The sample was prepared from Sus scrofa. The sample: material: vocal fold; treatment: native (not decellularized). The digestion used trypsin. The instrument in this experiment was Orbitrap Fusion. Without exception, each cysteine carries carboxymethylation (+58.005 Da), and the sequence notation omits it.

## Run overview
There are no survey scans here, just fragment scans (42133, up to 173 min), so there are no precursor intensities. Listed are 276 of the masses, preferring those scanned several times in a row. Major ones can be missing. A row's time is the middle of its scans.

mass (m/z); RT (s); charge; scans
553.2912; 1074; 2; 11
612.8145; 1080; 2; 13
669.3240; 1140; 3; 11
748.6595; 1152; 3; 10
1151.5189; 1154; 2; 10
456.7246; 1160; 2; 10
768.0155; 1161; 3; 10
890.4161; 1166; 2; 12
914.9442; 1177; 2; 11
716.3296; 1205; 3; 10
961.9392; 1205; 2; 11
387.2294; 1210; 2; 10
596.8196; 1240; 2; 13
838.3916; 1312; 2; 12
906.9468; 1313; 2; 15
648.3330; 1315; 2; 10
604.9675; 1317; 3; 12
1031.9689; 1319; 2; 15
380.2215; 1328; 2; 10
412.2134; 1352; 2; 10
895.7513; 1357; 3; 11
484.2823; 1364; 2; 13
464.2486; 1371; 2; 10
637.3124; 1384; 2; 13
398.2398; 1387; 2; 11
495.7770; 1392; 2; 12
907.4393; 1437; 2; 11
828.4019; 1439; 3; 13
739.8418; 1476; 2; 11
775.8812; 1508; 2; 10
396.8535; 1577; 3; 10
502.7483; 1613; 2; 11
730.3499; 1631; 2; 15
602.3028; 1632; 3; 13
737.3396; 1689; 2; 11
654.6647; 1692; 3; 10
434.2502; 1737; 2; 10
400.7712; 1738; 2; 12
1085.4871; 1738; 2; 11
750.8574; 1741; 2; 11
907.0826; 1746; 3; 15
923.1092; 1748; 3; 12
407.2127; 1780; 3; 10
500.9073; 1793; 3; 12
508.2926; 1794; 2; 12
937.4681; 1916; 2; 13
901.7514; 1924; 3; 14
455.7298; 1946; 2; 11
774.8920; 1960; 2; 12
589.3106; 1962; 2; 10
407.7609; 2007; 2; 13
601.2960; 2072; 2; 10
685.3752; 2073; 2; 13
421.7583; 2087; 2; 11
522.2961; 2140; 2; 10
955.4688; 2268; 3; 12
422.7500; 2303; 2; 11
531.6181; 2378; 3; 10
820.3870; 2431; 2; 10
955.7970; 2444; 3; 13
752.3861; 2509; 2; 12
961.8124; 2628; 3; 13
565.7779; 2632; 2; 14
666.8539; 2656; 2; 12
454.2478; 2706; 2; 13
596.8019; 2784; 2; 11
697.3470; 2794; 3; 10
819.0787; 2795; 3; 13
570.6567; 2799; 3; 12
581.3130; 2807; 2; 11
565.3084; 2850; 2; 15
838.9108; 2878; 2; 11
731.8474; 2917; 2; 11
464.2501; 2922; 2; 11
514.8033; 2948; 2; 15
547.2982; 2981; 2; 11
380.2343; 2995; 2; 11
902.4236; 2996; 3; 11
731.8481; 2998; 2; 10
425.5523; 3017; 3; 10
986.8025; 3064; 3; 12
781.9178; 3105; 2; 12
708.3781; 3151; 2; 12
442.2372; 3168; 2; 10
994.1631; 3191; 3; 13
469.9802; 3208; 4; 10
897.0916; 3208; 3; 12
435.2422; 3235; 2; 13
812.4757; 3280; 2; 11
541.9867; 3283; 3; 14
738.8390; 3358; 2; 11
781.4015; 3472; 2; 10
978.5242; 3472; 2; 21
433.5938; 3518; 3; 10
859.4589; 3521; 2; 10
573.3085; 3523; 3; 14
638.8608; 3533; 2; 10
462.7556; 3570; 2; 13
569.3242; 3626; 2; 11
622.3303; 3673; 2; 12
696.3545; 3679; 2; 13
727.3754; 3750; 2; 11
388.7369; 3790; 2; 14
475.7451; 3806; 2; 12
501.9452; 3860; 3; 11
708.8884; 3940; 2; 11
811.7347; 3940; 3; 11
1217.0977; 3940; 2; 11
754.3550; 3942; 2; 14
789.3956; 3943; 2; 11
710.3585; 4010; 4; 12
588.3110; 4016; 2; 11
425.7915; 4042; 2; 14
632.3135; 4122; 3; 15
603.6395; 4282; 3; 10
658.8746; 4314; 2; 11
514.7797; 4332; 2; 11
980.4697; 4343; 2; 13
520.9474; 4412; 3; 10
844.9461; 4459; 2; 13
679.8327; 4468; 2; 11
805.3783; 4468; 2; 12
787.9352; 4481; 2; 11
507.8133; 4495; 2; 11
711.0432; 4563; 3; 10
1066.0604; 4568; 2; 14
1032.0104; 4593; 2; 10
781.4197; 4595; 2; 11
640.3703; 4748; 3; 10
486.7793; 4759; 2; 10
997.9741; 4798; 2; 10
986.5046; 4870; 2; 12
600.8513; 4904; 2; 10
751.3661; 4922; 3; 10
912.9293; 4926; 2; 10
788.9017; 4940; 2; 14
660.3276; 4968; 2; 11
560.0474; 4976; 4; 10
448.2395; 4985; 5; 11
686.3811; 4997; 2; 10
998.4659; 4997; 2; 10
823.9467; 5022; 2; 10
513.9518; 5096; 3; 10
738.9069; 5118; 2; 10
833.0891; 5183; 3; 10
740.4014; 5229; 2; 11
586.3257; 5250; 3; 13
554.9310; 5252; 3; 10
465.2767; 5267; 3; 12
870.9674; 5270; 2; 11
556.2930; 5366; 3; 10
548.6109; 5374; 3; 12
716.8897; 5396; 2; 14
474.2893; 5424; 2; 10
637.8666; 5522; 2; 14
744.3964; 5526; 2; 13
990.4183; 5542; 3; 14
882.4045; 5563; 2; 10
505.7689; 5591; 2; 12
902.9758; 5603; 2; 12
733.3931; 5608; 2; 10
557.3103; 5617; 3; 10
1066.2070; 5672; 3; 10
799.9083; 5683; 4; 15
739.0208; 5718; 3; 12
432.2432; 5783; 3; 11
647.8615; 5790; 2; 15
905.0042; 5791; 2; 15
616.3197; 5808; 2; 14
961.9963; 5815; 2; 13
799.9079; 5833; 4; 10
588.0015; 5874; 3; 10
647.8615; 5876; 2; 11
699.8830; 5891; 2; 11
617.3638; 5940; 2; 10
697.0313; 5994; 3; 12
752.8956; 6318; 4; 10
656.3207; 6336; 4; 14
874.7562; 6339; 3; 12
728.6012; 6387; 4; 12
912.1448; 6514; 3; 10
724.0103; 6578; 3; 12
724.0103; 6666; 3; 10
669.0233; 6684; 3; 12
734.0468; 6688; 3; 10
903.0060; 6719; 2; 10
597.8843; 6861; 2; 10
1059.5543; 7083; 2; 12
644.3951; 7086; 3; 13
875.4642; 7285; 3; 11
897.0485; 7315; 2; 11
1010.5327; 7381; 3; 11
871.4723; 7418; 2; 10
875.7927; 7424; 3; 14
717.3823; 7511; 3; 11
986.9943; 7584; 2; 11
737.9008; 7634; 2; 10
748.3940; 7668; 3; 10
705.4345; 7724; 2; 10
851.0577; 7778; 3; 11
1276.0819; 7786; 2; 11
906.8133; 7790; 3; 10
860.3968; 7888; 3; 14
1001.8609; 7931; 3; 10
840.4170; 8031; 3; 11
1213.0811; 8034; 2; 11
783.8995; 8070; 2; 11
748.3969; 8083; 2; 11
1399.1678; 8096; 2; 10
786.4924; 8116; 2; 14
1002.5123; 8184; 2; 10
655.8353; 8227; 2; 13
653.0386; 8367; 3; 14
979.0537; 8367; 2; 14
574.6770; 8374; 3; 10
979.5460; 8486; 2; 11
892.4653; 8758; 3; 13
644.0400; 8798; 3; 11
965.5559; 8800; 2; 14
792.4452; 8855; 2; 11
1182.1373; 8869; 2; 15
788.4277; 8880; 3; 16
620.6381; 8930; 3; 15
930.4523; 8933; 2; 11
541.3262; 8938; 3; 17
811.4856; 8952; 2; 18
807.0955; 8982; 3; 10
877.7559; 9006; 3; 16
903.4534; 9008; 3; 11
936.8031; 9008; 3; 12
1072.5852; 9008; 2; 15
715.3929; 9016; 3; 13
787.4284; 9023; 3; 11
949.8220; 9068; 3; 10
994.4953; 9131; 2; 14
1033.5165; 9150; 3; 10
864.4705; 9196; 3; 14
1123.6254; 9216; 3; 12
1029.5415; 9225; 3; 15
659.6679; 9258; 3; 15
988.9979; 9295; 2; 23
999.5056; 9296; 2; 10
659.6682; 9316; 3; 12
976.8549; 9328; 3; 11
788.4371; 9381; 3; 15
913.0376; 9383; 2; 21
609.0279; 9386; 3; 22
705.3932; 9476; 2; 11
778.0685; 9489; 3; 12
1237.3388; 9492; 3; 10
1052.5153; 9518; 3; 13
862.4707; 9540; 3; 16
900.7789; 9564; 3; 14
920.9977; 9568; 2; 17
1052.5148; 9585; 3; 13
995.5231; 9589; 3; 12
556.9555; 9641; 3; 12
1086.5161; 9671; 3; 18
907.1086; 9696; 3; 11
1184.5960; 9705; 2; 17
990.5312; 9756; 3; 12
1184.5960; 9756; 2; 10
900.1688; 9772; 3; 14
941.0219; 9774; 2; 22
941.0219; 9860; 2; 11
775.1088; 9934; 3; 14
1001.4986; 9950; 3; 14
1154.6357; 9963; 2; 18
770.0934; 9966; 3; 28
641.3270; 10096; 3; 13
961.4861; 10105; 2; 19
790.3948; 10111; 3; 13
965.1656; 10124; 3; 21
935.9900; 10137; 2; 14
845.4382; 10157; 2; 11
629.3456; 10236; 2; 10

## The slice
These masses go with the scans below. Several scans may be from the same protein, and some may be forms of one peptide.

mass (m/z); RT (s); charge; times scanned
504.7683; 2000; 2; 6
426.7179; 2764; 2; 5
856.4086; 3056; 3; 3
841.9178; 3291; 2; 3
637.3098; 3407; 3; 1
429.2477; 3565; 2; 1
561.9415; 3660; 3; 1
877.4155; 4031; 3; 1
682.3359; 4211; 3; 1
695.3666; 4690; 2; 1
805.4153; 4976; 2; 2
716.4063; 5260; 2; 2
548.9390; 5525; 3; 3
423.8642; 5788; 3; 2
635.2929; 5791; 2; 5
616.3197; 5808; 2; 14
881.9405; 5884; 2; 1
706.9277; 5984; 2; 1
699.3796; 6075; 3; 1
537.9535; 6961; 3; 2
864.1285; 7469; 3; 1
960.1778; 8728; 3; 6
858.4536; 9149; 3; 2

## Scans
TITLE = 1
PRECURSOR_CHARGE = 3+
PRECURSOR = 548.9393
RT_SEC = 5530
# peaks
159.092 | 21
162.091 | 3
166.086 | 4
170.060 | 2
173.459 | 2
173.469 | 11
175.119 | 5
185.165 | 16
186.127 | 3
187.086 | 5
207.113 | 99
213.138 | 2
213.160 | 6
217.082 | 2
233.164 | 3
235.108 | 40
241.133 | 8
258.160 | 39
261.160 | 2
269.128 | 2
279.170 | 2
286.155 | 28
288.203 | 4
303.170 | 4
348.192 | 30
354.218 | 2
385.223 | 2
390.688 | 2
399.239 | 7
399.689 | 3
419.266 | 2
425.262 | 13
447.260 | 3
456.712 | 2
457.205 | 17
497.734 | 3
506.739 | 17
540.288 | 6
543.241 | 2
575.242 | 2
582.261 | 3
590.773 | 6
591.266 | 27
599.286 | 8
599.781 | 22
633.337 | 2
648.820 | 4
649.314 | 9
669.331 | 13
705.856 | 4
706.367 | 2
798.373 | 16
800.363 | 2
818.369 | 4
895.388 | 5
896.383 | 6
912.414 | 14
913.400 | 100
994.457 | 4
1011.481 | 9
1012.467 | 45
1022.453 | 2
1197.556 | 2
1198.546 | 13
Assignment: SFLVWVN(+0.98)EEDHLR [0.99]
Protein: Creatine kinase M-type (CKM, Q5XLD3)
Peak annotations: [(913.400, "y7"), (207.113, "a2"), (1012.467, "y8"), (235.108, "b2"), (258.160, "int VW-CO"), (348.192, "b3"), (286.155, "int VW"), (591.266, "y9-NH3++"), (599.781, "y9++"), (159.092, "imm(W)"), (457.205, "y7++"), (506.739, "y8++"), (798.373, "y6"), (185.165, "int LV-CO"), (425.262, "y3"), (669.331, "y5"), (1198.546, "y9"), (649.314, "y10++"), (399.239, "int LVW"), (590.773, "y9-H2O++"), (540.288, "y4"), (896.383, "y7-NH3"), (213.160, "int LV"), (895.388, "y7-H2O"), (175.119, "y1"), (705.856, "y11++"), (288.203, "y2"), (994.457, "y8-H2O"), (447.260, "b4"), (399.689, "y6++"), (233.164, "int FL-CO"), (497.734, "y8-H2O++"), (390.688, "y6-H2O++"), (385.223, "int VWV"), (419.266, "a4"), (261.160, "int FL"), (633.337, "b5")]

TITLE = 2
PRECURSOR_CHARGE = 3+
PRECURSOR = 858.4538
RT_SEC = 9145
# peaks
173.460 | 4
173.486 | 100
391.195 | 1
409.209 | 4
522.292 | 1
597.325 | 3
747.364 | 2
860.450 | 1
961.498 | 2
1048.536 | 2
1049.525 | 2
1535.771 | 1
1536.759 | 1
Assignment: (-17.03)-QLTTLGIQLSPYNLSTLEDLNTR [0.90]
Protein: Dystrophin (DMD, Q5GN48)
Peak annotations: [(409.209, "b4-H2O"), (597.325, "b6"), (1048.536, "y9"), (747.364, "y6"), (961.498, "y8"), (860.450, "y7"), (522.292, "b5-H2O"), (1535.771, "y13")]

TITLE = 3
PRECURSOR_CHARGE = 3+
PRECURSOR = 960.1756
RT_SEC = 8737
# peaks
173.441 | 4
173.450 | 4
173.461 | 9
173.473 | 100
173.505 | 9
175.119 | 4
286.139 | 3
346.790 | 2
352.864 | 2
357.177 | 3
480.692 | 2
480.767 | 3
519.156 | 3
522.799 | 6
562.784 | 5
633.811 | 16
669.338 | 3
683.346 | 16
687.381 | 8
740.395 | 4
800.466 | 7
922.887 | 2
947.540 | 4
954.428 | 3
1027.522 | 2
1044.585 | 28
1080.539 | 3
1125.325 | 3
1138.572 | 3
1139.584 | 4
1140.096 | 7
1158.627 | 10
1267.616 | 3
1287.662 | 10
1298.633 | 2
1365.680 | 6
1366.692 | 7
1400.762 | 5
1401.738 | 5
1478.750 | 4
Assignment: LGDPAEYAHLAQVIIENPFLNGEVIR [0.99]
Protein: 3-hydroxyacyl-CoA dehydrogenase type-2 (HSD17B10, A0A8D1WB63)
Peak annotations: [(1044.585, "y9"), (633.811, "b12++"), (683.346, "b13++"), (1287.662, "y11"), (1158.627, "y10"), (687.381, "y6"), (1140.096, "y20-NH3++"), (1366.692, "b13 isotope"), (800.466, "y7"), (522.799, "y9++"), (1365.680, "b13"), (1400.762, "y12"), (947.540, "y8"), (175.119, "y1"), (1478.750, "b14"), (954.428, "b9"), (357.177, "int IEN"), (286.139, "b3"), (1138.572, "b11")]

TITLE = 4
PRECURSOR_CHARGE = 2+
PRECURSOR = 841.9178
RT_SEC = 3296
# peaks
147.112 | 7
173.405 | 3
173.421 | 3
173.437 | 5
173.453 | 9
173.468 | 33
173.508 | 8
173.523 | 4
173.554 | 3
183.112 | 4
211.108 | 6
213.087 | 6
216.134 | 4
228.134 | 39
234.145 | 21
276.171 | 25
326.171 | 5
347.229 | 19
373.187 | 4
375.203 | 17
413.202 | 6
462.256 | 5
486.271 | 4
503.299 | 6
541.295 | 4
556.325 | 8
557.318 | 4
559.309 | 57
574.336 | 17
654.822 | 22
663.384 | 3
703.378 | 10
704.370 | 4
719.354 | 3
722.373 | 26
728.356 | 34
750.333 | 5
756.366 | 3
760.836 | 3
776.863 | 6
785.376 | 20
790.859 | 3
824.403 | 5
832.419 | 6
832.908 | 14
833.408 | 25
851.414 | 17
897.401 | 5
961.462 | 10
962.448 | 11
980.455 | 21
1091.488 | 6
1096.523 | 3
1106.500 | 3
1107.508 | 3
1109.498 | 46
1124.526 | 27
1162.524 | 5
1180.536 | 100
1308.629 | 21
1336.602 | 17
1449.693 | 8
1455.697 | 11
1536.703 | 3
Assignment: LNFKAEEEYPDLSK [0.99]
Protein: Creatine kinase M-type (CKM, Q5XLD3)
Peak annotations: [(1180.536, "y10"), (559.309, "y5"), (1109.498, "y9"), (228.134, "b2"), (728.356, "y12++"), (1124.526, "b9"), (722.373, "y6"), (833.408, "precursor-NH3++"), (276.171, "int FK"), (654.822, "y11++"), (980.455, "y8"), (1308.629, "y11"), (234.145, "y2"), (785.376, "y13++"), (347.229, "y3"), (574.336, "b5"), (1336.602, "b11"), (851.414, "y7"), (375.203, "b3"), (832.908, "precursor-H2O++"), (1455.697, "y12"), (962.448, "y8-H2O"), (961.462, "b8"), (703.378, "b6"), (556.325, "b5-H2O"), (1449.693, "b12"), (147.112, "y1"), (832.419, "b7"), (213.087, "int PD"), (503.299, "b4"), (211.108, "b2-NH3"), (776.863, "y13-NH3++"), (413.202, "int PDLS"), (1091.488, "y9-H2O"), (462.256, "y4"), (1162.524, "y10-H2O"), (326.171, "int PDL"), (541.295, "y5-H2O"), (216.134, "y2-H2O"), (486.271, "b4-NH3"), (1096.523, "a9"), (719.354, "y12-H2O++"), (1107.508, "b9-NH3")]

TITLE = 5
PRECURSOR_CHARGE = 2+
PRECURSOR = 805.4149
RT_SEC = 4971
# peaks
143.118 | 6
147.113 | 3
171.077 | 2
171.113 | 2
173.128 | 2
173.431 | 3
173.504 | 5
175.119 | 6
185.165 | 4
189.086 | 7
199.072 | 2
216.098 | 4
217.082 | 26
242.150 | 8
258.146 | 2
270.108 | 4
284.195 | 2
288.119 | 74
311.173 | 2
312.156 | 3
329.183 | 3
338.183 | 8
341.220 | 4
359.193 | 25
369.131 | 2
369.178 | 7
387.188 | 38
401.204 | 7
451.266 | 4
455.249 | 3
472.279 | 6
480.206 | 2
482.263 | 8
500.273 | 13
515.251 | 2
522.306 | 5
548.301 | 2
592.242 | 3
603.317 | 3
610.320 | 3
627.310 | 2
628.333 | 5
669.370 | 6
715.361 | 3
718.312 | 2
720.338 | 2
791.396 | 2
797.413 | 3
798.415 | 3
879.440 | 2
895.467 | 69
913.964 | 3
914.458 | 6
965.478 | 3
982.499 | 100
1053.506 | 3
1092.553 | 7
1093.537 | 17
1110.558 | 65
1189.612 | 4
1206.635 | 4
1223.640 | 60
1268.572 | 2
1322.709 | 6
Assignment: SEAVLQSPEFAIYR [0.99]
Protein: Dystrophin (DMD, Q5GN48)
Peak annotations: [(982.499, "y8"), (288.119, "b3"), (895.467, "y7"), (1110.558, "y9"), (1223.640, "y10"), (387.188, "b4"), (217.082, "b2"), (359.193, "a4"), (1093.537, "y9-NH3"), (500.273, "b5"), (338.183, "y2"), (242.150, "int LQ"), (482.263, "b5-H2O"), (189.086, "a2"), (1092.553, "y9-H2O"), (369.178, "b4-H2O"), (669.370, "y5"), (143.118, "int AV-CO"), (175.119, "y1"), (1322.709, "y11"), (472.279, "a5"), (522.306, "y4"), (628.333, "b6"), (451.266, "y3"), (270.108, "b3-H2O"), (341.220, "int VLQ"), (216.098, "int QS"), (715.361, "b7"), (798.415, "y6"), (965.478, "y8-NH3"), (329.183, "int LQS"), (610.320, "b6-H2O"), (603.317, "y10-H2O++"), (171.113, "int AV"), (311.173, "int LQS-H2O"), (284.195, "int AVL"), (199.072, "b2-H2O")]

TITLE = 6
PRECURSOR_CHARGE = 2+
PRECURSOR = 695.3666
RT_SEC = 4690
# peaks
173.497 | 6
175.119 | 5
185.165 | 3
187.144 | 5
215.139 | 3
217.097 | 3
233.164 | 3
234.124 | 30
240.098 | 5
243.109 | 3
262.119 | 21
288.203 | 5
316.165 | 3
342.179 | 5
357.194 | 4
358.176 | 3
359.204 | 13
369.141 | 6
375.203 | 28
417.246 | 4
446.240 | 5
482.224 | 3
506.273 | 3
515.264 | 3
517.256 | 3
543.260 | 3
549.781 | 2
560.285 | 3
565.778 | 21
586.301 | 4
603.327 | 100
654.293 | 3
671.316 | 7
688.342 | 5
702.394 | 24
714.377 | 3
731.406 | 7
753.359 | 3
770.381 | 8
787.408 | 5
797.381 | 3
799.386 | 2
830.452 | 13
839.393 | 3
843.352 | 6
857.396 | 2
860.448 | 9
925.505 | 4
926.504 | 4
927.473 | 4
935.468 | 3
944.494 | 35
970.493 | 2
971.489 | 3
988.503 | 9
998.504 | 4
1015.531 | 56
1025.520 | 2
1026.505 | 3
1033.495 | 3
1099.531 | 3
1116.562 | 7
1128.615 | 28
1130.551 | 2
Assignment: NFLANQVPFPSR [0.99]
Protein: 3-hydroxyacyl-CoA dehydrogenase type-2 (HSD17B10, A0A8D1WB63)
Peak annotations: [(603.327, "y5"), (1015.531, "y9"), (944.494, "y8"), (234.124, "a2"), (375.203, "b3"), (1128.615, "y10"), (702.394, "y6"), (262.119, "b2"), (830.452, "y7"), (359.204, "y3"), (770.381, "b7-NH3"), (671.316, "b6-NH3"), (688.342, "b6"), (175.119, "y1"), (787.408, "b7"), (446.240, "b4"), (342.179, "y3-NH3"), (927.473, "y8-NH3"), (357.194, "b3-H2O"), (586.301, "y5-NH3"), (998.504, "y9-NH3"), (358.176, "b3-NH3"), (506.273, "y4"), (543.260, "b5-NH3"), (560.285, "b5"), (243.109, "int NQ")]
Likely co-fragmented peptide: EQELQQTLQQEQSVLER (3+), giving y3 417.246, y6 731.406, b7 857.396, y7 860.448, y8 988.503, y9 1116.562

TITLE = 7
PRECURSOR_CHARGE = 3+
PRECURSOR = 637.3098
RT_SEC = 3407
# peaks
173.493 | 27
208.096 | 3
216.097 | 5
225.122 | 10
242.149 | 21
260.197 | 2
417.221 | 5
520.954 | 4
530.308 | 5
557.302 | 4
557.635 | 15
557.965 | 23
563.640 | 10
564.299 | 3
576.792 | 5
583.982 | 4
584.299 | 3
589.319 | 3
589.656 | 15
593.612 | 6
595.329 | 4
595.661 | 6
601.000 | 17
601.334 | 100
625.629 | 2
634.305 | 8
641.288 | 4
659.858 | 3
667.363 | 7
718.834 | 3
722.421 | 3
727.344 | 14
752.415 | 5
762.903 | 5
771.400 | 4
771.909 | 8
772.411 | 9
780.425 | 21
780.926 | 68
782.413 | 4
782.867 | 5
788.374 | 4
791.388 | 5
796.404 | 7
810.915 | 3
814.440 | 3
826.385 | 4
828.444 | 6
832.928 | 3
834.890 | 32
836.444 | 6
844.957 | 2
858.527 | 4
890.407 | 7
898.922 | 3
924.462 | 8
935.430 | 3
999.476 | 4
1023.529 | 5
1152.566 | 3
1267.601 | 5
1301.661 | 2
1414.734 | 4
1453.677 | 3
Assignment: IQSQWDEVQEHLQNR [0.99]
Protein: Dystrophin (DMD, Q5GN48)
Peak annotations: [(834.890, "y13++"), (242.149, "b2"), (727.344, "y11++"), (225.122, "b2-NH3"), (924.462, "y7"), (634.305, "y10++"), (796.404, "y6"), (667.363, "y5"), (890.407, "y14-NH3++"), (1023.529, "y8"), (782.867, "y12-NH3++"), (576.792, "y9++"), (417.221, "y3"), (1267.601, "y10"), (530.308, "y4"), (826.385, "y13-NH3++"), (1152.566, "y9"), (1453.677, "y11"), (718.834, "y11-NH3++"), (898.922, "y14++")]

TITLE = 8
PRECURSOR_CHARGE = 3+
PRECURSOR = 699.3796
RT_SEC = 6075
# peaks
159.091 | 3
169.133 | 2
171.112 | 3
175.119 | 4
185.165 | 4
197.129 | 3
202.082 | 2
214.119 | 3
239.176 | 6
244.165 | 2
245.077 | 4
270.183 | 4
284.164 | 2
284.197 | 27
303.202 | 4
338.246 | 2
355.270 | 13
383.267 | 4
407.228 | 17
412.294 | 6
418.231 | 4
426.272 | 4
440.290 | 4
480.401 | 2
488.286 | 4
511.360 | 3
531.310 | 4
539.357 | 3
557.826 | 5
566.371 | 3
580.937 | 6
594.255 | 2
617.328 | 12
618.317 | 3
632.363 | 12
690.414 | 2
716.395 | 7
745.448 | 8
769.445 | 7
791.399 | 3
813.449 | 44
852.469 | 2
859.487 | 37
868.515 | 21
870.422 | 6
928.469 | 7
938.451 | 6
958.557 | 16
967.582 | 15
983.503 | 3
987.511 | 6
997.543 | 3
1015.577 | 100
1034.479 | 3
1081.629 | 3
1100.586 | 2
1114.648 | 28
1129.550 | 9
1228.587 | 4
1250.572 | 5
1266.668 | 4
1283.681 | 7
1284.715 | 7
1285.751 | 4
Assignment: KLGILDEVVNSDPVEEAIR [0.98]
Protein: Peroxisomal bifunctional enzyme (EHHADH, A0A8D1PFI4)
Peak annotations: [(813.449, "y7"), (868.515, "b8"), (407.228, "y7++"), (967.582, "b9"), (617.328, "y5"), (1129.550, "y10"), (769.445, "b7"), (716.395, "y6"), (1283.681, "b12"), (928.469, "y8"), (412.294, "b4"), (488.286, "y4"), (1266.668, "b12-NH3"), (175.119, "y1"), (1081.629, "b10")]
Likely co-fragmented peptide: LGLVGVNLTLDGVK (2+), giving b2 171.112, b3 284.197, y3 303.202, b4 383.267, y4 418.231, b5 440.290, b6 539.357, y6 632.363, y7 745.448, y8 859.487, y9 958.557, y10 1015.577, y11 1114.648

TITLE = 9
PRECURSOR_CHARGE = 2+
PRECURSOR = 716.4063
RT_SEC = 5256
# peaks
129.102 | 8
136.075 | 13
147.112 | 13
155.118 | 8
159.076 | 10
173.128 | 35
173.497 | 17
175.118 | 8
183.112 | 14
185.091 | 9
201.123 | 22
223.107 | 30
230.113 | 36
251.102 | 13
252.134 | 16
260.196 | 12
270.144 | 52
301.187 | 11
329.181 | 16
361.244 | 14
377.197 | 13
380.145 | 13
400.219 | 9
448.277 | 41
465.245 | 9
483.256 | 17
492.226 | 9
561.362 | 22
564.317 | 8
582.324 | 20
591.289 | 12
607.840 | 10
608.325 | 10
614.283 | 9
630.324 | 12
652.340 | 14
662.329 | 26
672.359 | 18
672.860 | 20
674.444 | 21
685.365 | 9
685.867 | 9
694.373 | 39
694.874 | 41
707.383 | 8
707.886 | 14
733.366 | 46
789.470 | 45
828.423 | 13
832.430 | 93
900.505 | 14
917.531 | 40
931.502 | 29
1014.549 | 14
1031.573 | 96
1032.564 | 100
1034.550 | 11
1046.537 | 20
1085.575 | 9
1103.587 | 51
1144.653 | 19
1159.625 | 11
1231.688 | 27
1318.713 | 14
Assignment: LSSLNQDLLSTLK [0.99]
Protein: Dystrophin (DMD, Q5GN48)
Peak annotations: [(1031.573, "y9"), (270.144, "b3-H2O"), (789.470, "y7"), (448.277, "y4"), (917.531, "y8"), (173.128, "a2"), (1231.688, "y11"), (201.123, "b2"), (561.362, "y5"), (674.444, "y6"), (1144.653, "y10"), (183.112, "b2-H2O"), (707.886, "precursor-NH3++"), (900.505, "y8-NH3"), (361.244, "y3"), (1318.713, "y12"), (1014.549, "y9-NH3"), (147.112, "y1"), (260.196, "y2"), (607.840, "y11-NH3++"), (129.102, "y1-H2O"), (564.317, "y10-NH3++")]

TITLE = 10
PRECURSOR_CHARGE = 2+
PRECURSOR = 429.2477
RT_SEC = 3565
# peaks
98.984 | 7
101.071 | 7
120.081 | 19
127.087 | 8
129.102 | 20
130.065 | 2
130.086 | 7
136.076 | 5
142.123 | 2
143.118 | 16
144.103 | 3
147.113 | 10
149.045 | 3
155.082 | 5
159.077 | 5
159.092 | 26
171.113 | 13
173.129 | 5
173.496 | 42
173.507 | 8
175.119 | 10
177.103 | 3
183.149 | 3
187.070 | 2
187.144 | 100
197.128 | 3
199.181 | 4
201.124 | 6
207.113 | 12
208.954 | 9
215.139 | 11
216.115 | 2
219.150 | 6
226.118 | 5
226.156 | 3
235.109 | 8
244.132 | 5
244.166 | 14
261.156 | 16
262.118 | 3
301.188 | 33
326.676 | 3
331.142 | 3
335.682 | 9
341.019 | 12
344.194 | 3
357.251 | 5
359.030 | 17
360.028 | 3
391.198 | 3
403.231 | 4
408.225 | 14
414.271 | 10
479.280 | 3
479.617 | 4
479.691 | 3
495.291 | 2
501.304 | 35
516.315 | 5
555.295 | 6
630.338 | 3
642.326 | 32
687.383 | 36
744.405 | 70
Assignment: LGWSIGPK [0.99]
Protein: Kynurenine--oxoglutarate transaminase 3 (KYAT3, A0A8D1N135)
Peak annotations: [(744.405, "y7"), (687.383, "y6"), (501.304, "y5"), (301.188, "y3"), (159.092, "imm(W)"), (129.102, "y1-H2O"), (143.118, "a2"), (244.166, "y2"), (171.113, "b2"), (414.271, "y4"), (147.113, "y1"), (335.682, "y6-NH3++"), (130.086, "y1-NH3"), (226.156, "y2-H2O"), (344.194, "y6++"), (331.142, "int GWS")]

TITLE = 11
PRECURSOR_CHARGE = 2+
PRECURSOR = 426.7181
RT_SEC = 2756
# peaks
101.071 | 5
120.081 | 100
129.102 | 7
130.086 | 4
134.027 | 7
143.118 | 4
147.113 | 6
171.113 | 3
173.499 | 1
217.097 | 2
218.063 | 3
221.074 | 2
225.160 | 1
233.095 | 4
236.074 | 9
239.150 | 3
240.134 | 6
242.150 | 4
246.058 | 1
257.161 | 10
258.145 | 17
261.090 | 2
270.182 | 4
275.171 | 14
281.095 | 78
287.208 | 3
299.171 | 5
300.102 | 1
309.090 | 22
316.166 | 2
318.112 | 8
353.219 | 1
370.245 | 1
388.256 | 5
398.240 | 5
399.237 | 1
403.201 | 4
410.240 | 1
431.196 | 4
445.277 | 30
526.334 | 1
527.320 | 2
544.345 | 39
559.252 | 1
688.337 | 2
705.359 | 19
Assignment: FCVGLQK [0.99]
Protein: Creatine kinase M-type (CKM, Q5XLD3)
Peak annotations: [(120.081, "imm(F)"), (281.095, "a2"), (544.345, "y5"), (445.277, "y4"), (309.090, "b2"), (705.359, "y6"), (258.145, "y2-NH3"), (275.171, "y2"), (257.161, "y2-H2O"), (318.112, "int CVG"), (129.102, "y1-H2O"), (147.113, "y1"), (388.256, "y3"), (398.240, "int VGLQ"), (101.071, "imm(Q)"), (299.171, "int GLQ"), (242.150, "int LQ"), (233.095, "int CV-CO"), (143.118, "int GL-CO"), (270.182, "int VGL"), (130.086, "y1-NH3"), (431.196, "int CVGL"), (171.113, "int GL"), (261.090, "int CV"), (527.320, "y5-NH3"), (688.337, "y6-NH3"), (370.245, "y3-H2O")]

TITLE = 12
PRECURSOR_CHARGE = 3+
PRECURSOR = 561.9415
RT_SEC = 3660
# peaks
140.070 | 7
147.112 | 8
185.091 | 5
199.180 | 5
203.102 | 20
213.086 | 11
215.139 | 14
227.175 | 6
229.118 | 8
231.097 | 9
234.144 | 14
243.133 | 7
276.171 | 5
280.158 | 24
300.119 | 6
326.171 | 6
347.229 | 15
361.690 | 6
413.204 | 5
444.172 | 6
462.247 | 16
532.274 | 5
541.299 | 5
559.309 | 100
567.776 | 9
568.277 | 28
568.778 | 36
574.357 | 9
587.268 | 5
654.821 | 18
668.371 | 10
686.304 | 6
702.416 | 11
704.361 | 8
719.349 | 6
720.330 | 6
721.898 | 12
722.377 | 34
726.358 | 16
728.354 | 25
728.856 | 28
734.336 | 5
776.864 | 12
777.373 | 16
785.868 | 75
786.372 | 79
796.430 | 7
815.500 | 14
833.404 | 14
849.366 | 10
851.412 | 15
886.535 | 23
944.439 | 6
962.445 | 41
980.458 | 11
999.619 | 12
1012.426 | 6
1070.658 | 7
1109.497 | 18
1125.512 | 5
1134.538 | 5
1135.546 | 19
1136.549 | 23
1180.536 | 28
Compared with scan 4, this peptide measures about 0.98 Da heavier. The peaks in common include scan 4's y5, y6, y7, y8, y9, y10, y11++ and y12++. Shifted by that mass: scan 4's b2 to 229.118, b6 to 704.361, b7 to 833.404, b8 to 962.445, b9 to 1125.512.
Assignment: LN(+0.98)FKAEEEYPDLSK [0.99]
Protein: Creatine kinase M-type (CKM, Q5XLD3)
Peak annotations: [(559.309, "y5"), (786.372, "y13++ isotope"), (785.868, "y13++"), (962.445, "b8"), (722.377, "y6"), (1180.536, "y10"), (728.856, "y12++ isotope"), (728.354, "y12++"), (280.158, "y5++"), (654.821, "y11++"), (1109.497, "y9"), (851.412, "y7"), (347.229, "y3"), (833.404, "b7"), (234.144, "y2"), (776.864, "y13-H2O++"), (213.086, "int PD"), (980.458, "y8"), (229.118, "b2"), (704.361, "b6"), (147.112, "y1"), (361.690, "y6++"), (944.439, "b8-H2O"), (326.171, "int PDL"), (719.349, "y12-H2O++"), (413.204, "int PDLS"), (541.299, "y5-H2O"), (185.091, "int PD-CO"), (1125.512, "b9"), (276.171, "int FK")]

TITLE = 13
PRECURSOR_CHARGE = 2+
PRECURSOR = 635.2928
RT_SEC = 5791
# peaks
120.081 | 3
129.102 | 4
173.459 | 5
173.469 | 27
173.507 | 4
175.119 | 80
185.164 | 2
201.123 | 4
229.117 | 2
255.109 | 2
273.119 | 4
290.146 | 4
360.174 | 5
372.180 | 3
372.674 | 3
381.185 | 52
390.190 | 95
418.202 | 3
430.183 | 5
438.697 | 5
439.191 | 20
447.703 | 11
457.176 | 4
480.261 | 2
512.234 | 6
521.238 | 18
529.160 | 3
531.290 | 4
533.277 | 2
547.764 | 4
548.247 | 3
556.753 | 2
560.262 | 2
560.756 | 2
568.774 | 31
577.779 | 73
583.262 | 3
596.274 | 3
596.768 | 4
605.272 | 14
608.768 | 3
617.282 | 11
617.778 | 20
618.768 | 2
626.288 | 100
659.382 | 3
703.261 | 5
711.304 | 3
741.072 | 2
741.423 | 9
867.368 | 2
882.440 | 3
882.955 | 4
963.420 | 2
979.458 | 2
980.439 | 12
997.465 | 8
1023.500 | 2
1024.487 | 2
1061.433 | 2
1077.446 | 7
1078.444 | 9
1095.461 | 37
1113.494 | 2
Assignment: DLFDPIIQDR plus a calcium ion in place of two protons (+37.947 Da), site not determined [0.90]
Protein: Creatine kinase M-type (CKM, Q5XLD3)
Peak annotations: [(626.288, "precursor-H2O++"), (175.119, "y1"), (577.779, "y9++"), (1095.461, "b9"), (568.774, "y9-H2O++"), (439.191, "y7-NH3++"), (521.238, "y8++"), (980.439, "b8"), (447.703, "y7++"), (741.423, "y6"), (1078.444, "b9-NH3"), (1077.446, "b9-H2O"), (512.234, "y8-H2O++"), (438.697, "y7-H2O++"), (201.123, "a2"), (273.119, "y2-NH3"), (290.146, "y2"), (531.290, "y4"), (529.160, "b4"), (418.202, "y3"), (120.081, "imm(F)"), (229.117, "b2"), (963.420, "b8-NH3")]

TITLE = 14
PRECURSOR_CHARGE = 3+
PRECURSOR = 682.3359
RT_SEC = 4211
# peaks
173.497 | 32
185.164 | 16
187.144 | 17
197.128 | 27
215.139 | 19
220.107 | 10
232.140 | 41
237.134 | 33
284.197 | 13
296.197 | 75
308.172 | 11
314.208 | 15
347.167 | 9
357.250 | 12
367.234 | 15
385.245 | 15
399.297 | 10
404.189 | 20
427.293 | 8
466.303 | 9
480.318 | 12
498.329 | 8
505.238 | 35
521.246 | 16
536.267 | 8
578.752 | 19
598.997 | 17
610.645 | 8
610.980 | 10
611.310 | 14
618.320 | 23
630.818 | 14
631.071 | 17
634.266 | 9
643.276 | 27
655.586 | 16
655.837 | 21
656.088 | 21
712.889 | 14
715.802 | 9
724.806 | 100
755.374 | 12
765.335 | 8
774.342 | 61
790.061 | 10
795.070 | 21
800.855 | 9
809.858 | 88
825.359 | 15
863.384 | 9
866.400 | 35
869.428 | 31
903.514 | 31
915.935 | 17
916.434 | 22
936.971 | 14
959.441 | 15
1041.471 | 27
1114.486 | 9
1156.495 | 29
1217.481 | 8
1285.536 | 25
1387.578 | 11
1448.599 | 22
Assignment: ITVLCLPCLLGEDPETGR [0.90]
Protein: Transforming acidic coiled-coil-containing protein C-terminal domain-containing protein (LOC106506226, A0A287BQ28)
Peak annotations: [(809.858, "y14++"), (296.197, "b3-H2O"), (232.140, "y2"), (866.400, "y15++"), (197.128, "b2-H2O"), (916.434, "y16++ isotope"), (215.139, "b2"), (187.144, "a2"), (915.935, "y16++"), (314.208, "b3"), (284.197, "int LLG"), (399.297, "a4"), (800.855, "y14-H2O++"), (427.293, "b4")]

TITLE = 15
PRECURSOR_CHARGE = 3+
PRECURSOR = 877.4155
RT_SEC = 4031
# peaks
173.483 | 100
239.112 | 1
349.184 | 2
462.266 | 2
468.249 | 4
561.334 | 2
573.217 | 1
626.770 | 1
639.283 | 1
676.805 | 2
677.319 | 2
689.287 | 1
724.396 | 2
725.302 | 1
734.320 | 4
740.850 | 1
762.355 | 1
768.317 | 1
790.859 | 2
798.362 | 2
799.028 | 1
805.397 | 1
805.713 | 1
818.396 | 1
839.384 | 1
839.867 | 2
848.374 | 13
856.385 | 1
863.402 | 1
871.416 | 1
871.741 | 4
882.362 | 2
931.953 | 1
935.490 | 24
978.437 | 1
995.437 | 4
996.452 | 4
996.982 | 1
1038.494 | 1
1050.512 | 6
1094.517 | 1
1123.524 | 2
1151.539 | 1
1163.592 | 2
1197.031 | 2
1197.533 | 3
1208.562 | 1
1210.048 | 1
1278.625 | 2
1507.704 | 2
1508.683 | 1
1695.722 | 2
Assignment: no reliable match

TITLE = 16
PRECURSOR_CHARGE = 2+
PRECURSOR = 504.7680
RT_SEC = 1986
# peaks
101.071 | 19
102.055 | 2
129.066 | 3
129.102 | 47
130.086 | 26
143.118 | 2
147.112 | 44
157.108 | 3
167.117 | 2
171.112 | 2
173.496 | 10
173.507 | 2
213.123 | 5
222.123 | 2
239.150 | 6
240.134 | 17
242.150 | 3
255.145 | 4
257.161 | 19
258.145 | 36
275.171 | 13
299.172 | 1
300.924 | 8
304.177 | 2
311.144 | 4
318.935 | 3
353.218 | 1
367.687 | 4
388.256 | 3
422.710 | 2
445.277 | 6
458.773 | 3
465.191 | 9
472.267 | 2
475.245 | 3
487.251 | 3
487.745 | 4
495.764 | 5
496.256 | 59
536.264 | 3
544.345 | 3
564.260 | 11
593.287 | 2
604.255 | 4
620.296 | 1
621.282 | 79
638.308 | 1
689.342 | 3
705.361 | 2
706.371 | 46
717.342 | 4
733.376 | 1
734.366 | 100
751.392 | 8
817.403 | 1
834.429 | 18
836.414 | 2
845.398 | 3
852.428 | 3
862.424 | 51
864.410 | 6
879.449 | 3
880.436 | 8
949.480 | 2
Compared with scan 11, the neutral mass is about 156.10 Da heavier. The peaks in common include scan 11's y1, y2, y3, y4, y5 and y6. Moved by the same mass: scan 11's b2 to 465.191 (b3 here).
Assignment: RFCVGLQK [0.99]
Protein: Creatine kinase M-type (CKM, Q5XLD3)
Peak annotations: [(734.366, "b6"), (621.282, "b5"), (496.256, "precursor-NH3++"), (862.424, "b7"), (129.102, "y1-H2O"), (706.371, "a6"), (147.112, "y1"), (258.145, "y2-NH3"), (130.086, "y1-NH3"), (257.161, "y2-H2O"), (101.071, "imm(Q)"), (834.429, "a7"), (275.171, "y2"), (564.260, "b4"), (465.191, "b3"), (445.277, "y4"), (495.764, "precursor-H2O++"), (717.342, "b6-NH3"), (604.255, "b5-NH3"), (367.687, "b6++"), (311.144, "b5++"), (536.264, "a4"), (242.150, "int LQ"), (845.398, "b7-NH3"), (852.428, "y7"), (388.256, "y3"), (544.345, "y5"), (705.361, "y6"), (143.118, "int GL-CO"), (304.177, "b2"), (593.287, "a5"), (422.710, "b7-H2O++"), (171.112, "int GL"), (299.172, "int GLQ")]

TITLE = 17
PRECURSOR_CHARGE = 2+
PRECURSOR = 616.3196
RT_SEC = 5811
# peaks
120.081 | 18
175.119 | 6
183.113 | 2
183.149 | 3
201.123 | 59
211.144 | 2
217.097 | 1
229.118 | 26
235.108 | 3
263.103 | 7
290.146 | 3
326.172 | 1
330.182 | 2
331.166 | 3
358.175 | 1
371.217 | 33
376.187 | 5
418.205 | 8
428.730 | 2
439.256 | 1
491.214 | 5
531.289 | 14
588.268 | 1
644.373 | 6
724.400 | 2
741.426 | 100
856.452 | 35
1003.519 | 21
Relative to scan 13, the neutral mass is about 37.95 Da lighter. Shared peaks include that scan's b2, y1, y2, y3, y4 and y6. Moved by the same mass, divided by the ion's charge: that scan's b4 to 491.214, y7++ to 428.730.
Assignment: DLFDPIIQDR [0.99]
Protein: Creatine kinase M-type (CKM, Q5XLD3)
Peak annotations: [(741.426, "y6"), (201.123, "a2"), (856.452, "y7"), (371.217, "y6++"), (229.118, "b2"), (1003.519, "y8"), (120.081, "imm(F)"), (531.289, "y4"), (418.205, "y3"), (263.103, "int FD"), (644.373, "y5"), (175.119, "y1"), (376.187, "b3"), (491.214, "b4"), (183.149, "int PI-CO"), (290.146, "y2"), (235.108, "int FD-CO"), (211.144, "int PI"), (724.400, "y6-NH3"), (428.730, "y7++"), (326.172, "int DPI"), (588.268, "b5"), (358.175, "b3-H2O"), (439.256, "int DPII")]

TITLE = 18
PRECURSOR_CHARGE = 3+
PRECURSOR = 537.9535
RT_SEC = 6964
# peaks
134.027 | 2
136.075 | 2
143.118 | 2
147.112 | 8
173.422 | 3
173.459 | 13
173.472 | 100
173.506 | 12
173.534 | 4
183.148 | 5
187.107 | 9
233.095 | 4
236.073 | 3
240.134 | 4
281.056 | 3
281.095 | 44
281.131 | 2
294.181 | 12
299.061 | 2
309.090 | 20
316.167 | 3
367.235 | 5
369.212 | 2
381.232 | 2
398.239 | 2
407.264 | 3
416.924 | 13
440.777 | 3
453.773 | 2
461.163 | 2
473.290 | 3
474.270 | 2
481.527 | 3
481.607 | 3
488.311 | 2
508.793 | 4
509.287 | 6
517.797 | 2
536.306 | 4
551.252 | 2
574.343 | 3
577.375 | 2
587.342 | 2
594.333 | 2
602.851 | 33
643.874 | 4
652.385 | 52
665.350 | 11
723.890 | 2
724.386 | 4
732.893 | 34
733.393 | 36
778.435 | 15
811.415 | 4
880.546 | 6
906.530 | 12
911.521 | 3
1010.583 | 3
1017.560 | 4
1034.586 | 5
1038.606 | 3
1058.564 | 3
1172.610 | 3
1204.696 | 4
Compared with scan 11, the neutral mass is about 759.42 Da heavier. The peaks in common include that scan's b2 and y1. Shifted by that mass: that scan's y2 to 1034.586 (y8 here), y4 to 1204.696 (y10 here).
Assignment: FCVGLQKIEEIFK [0.99]
Protein: Creatine kinase M-type (CKM, Q5XLD3)
Peak annotations: [(652.385, "y11++"), (281.095, "a2"), (733.393, "y12++ isotope"), (732.893, "y12++"), (602.851, "y10++"), (309.090, "b2"), (778.435, "y6"), (906.530, "y7"), (294.181, "y2"), (665.350, "y5"), (147.112, "y1"), (509.287, "y8-NH3++"), (1034.586, "y8"), (1017.560, "y8-NH3"), (508.793, "y8-H2O++"), (536.306, "y4"), (1204.696, "y10"), (643.874, "y11-NH3++"), (574.343, "y9++"), (407.264, "y3"), (517.797, "y8++"), (723.890, "y12-H2O++"), (594.333, "y10-NH3++"), (398.239, "int VGLQ")]

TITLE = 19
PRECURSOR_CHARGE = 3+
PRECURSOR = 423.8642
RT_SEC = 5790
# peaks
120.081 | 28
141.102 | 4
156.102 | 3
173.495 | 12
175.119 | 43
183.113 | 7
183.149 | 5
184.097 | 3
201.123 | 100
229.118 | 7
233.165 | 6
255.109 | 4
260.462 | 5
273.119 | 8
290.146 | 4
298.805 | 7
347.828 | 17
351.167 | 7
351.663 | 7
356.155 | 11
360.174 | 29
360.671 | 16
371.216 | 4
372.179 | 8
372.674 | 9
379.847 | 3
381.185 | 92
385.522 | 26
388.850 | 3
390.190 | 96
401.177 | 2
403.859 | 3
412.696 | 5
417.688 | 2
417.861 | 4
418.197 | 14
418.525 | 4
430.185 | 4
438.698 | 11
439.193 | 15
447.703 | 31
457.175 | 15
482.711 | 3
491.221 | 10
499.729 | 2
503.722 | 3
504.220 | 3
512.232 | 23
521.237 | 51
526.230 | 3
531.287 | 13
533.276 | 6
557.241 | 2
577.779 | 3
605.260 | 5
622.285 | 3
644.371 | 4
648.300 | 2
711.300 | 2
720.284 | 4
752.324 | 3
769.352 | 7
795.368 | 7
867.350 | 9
The same neutral mass as scan 13, in a different charge state and at about the same time. Recurring here: scan 13's b2, y1, y2, y4, y7++, y8++ and y9++.
Assignment: DLFDPIIQDR, carrying a calcium ion in place of two protons (+37.947 Da) at an undetermined site [0.90]
Protein: Creatine kinase M-type (CKM, Q5XLD3)
Peak annotations: [(201.123, "a2"), (521.237, "y8++"), (175.119, "y1"), (447.703, "y7++"), (120.081, "imm(F)"), (385.522, "y9+++"), (512.232, "y8-H2O++"), (347.828, "y8+++"), (439.193, "y7-NH3++"), (531.287, "y4"), (438.698, "y7-H2O++"), (273.119, "y2-NH3"), (229.118, "b2"), (298.805, "y7+++"), (417.861, "precursor-H2O+++"), (644.371, "y5"), (371.216, "y6++"), (290.146, "y2"), (577.779, "y9++"), (401.177, "y3-NH3")]

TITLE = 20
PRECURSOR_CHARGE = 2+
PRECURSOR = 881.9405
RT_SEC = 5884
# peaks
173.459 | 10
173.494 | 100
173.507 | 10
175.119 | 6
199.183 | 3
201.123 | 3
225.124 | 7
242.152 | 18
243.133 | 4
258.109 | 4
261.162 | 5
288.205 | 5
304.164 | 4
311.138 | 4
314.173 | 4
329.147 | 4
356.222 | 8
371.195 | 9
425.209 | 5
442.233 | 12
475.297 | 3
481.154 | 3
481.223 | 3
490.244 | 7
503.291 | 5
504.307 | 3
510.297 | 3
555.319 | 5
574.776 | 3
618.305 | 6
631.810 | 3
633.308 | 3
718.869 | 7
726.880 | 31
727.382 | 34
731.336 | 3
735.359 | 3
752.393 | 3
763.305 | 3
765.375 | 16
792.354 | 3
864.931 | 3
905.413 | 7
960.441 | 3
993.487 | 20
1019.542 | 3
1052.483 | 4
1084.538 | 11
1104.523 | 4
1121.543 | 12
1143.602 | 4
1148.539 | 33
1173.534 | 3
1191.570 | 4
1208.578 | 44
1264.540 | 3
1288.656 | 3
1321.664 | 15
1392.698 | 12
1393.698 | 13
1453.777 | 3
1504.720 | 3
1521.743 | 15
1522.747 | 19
Assignment: LQEALSQLDFQWER [0.99]
Protein: Dystrophin (DMD, Q5GN48)
Peak annotations: [(1208.578, "y9"), (993.487, "y7"), (1522.747, "y12 isotope"), (242.152, "b2"), (765.375, "y5"), (1321.664, "y10"), (1521.743, "y12"), (1393.698, "y11 isotope"), (442.233, "b4"), (1121.543, "y8"), (1392.698, "y11"), (371.195, "b3"), (490.244, "y3"), (225.124, "b2-NH3"), (618.305, "y4"), (175.119, "y1"), (425.209, "b4-NH3"), (555.319, "b5"), (1104.523, "y8-NH3"), (304.164, "y2"), (314.173, "int EAL"), (329.147, "int QEA"), (311.138, "int QEA-H2O"), (1504.720, "y12-NH3"), (752.393, "b7-H2O")]

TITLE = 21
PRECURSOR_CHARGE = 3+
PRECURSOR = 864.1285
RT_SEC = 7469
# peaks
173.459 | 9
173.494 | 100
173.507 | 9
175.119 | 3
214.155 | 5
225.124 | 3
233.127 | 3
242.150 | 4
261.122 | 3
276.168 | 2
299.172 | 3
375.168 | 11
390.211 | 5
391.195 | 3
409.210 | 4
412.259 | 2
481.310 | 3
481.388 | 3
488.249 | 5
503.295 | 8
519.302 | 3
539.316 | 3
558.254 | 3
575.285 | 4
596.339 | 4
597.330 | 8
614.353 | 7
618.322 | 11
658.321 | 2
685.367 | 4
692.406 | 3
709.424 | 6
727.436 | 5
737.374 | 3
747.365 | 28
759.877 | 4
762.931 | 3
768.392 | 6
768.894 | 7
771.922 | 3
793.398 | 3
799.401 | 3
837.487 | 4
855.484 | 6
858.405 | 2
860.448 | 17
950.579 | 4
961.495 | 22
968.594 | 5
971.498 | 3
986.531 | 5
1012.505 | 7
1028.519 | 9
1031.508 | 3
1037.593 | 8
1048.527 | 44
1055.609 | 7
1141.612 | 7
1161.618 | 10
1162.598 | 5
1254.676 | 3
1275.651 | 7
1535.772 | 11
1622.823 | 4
Against scan 2, the neutral mass is about 17.02 Da heavier. Recurring here: scan 2's y6, y7, y8, y9 and y13. Moved by the same mass: scan 2's b6 to 614.353.
Assignment: QLTTLGIQLSPYNLSTLEDLNTR [0.99]
Protein: Dystrophin (DMD, Q5GN48)
Peak annotations: [(1048.527, "y9"), (747.365, "y6"), (961.495, "y8"), (860.448, "y7"), (1535.772, "y13"), (375.168, "int PYN"), (618.322, "y5"), (1161.618, "y10"), (503.295, "y4"), (1037.593, "b10-H2O"), (597.330, "b6-NH3"), (1055.609, "b10"), (768.894, "y13++ isotope"), (614.353, "b6"), (1275.651, "y11"), (709.424, "b7-H2O"), (768.392, "y13++"), (488.249, "int PYNL"), (727.436, "b7"), (390.211, "y3"), (214.155, "a2"), (242.150, "b2"), (575.285, "int PYNLS"), (596.339, "b6-H2O"), (759.877, "y13-NH3++"), (837.487, "b8-H2O"), (261.122, "int PY"), (299.172, "int GIQ"), (539.316, "b5-H2O"), (391.195, "int YNL"), (1031.508, "y9-NH3"), (175.119, "y1"), (225.124, "b2-NH3"), (233.127, "int PY-CO"), (276.168, "y2"), (412.259, "int LGIQ")]

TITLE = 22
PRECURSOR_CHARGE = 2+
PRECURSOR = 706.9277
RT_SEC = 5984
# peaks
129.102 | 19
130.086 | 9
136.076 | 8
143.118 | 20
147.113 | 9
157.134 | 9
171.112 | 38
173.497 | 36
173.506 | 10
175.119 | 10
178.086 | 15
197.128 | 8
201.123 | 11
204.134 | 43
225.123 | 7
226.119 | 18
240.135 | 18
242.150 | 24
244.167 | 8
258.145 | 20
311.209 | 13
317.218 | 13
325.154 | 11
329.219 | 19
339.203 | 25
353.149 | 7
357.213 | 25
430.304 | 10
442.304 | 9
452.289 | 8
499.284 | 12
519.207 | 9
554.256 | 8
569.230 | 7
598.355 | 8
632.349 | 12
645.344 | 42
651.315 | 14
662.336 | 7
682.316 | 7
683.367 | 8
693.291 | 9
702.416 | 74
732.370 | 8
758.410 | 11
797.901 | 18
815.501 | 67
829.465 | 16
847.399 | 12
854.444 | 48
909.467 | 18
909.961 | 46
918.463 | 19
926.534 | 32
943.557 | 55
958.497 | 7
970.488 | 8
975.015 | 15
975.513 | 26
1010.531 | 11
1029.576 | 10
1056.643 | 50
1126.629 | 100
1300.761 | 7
Assignment: IGSVLQLGSQLIGK [0.99]
Protein: Dystrophin (DMD, Q5GN48)
Peak annotations: [(702.416, "y7"), (815.501, "y8"), (943.557, "y9"), (1056.643, "y10"), (204.134, "y2"), (171.112, "b2"), (926.534, "y9-NH3"), (339.203, "b4-H2O"), (357.213, "b4"), (242.150, "int LQ"), (258.145, "b3"), (143.118, "a2"), (329.219, "a4"), (129.102, "y1-H2O"), (240.135, "b3-H2O"), (317.218, "y3"), (430.304, "y4"), (130.086, "y1-NH3"), (147.113, "y1"), (452.289, "b5-H2O"), (598.355, "b6")]

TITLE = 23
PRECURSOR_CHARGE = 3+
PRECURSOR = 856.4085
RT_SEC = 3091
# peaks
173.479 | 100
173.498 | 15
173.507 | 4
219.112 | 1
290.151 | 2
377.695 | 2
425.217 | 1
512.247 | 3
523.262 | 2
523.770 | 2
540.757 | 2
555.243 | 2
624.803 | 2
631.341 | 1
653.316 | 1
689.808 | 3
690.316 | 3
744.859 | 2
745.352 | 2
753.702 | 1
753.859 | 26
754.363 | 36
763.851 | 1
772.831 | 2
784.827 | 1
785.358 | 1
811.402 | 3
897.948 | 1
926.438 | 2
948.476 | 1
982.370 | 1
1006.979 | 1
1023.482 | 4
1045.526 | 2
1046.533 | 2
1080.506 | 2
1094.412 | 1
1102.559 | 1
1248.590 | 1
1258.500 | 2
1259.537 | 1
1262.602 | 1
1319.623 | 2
Assignment: not identified

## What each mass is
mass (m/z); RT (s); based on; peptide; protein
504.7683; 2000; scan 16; RFCVGLQK; CKM
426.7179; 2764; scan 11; FCVGLQK; CKM
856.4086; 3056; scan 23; unknown; -
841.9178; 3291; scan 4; LNFKAEEEYPDLSK; CKM
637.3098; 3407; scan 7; IQSQWDEVQEHLQNR; DMD
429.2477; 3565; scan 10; LGWSIGPK; KYAT3
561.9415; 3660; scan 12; LN(+0.98)FKAEEEYPDLSK; CKM
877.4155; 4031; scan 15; unknown; -
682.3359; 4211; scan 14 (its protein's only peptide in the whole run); ITVLCLPCLLGEDPETGR; Transforming acidic coiled-coil-containing protein C-terminal domain-containing protein (A0A287BQ28) (rests on one peptide)
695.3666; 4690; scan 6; NFLANQVPFPSR; HSD17B10
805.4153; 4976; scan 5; SEAVLQSPEFAIYR; DMD
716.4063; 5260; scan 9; LSSLNQDLLSTLK; DMD
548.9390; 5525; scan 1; SFLVWVN(+0.98)EEDHLR; CKM
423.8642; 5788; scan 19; DLFDPIIQDR, carrying a calcium ion in place of two protons (+37.947 Da) at an undetermined site; CKM
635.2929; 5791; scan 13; DLFDPIIQDR with a calcium ion in place of two protons (+37.947 Da); the site is not settled; CKM
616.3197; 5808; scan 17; DLFDPIIQDR; CKM
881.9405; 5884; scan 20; LQEALSQLDFQWER; DMD
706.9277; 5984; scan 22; IGSVLQLGSQLIGK; DMD
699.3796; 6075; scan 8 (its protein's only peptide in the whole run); KLGILDEVVNSDPVEEAIR; EHHADH (rests on one peptide)
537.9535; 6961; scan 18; FCVGLQKIEEIFK; CKM
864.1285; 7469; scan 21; QLTTLGIQLSPYNLSTLEDLNTR; DMD
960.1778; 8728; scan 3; LGDPAEYAHLAQVIIENPFLNGEVIR; HSD17B10
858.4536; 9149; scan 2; (-17.03)-QLTTLGIQLSPYNLSTLEDLNTR; DMD

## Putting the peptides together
- Scans 1, 4, 11, 12, 13, 16, 17, 18 and 19: 6 peptides of Creatine kinase M-type (CKM, Q5XLD3). These scans cover residues 12-25, 87-96, 224-236 and 252-265 of its 381 residues.
- Scans 2, 5, 7, 9, 20, 21 and 22: 6 peptides of Dystrophin (DMD, Q5GN48). These scans cover residues 392-405, 616-628, 734-747, 2070-2083, 2546-2560 and 2990-3012 of its 3674 residues.
- Scans 3 and 6: 2 peptides of 3-hydroxyacyl-CoA dehydrogenase type-2 (HSD17B10, A0A8D1WB63). These scans cover residues 247-284 of its 293 residues.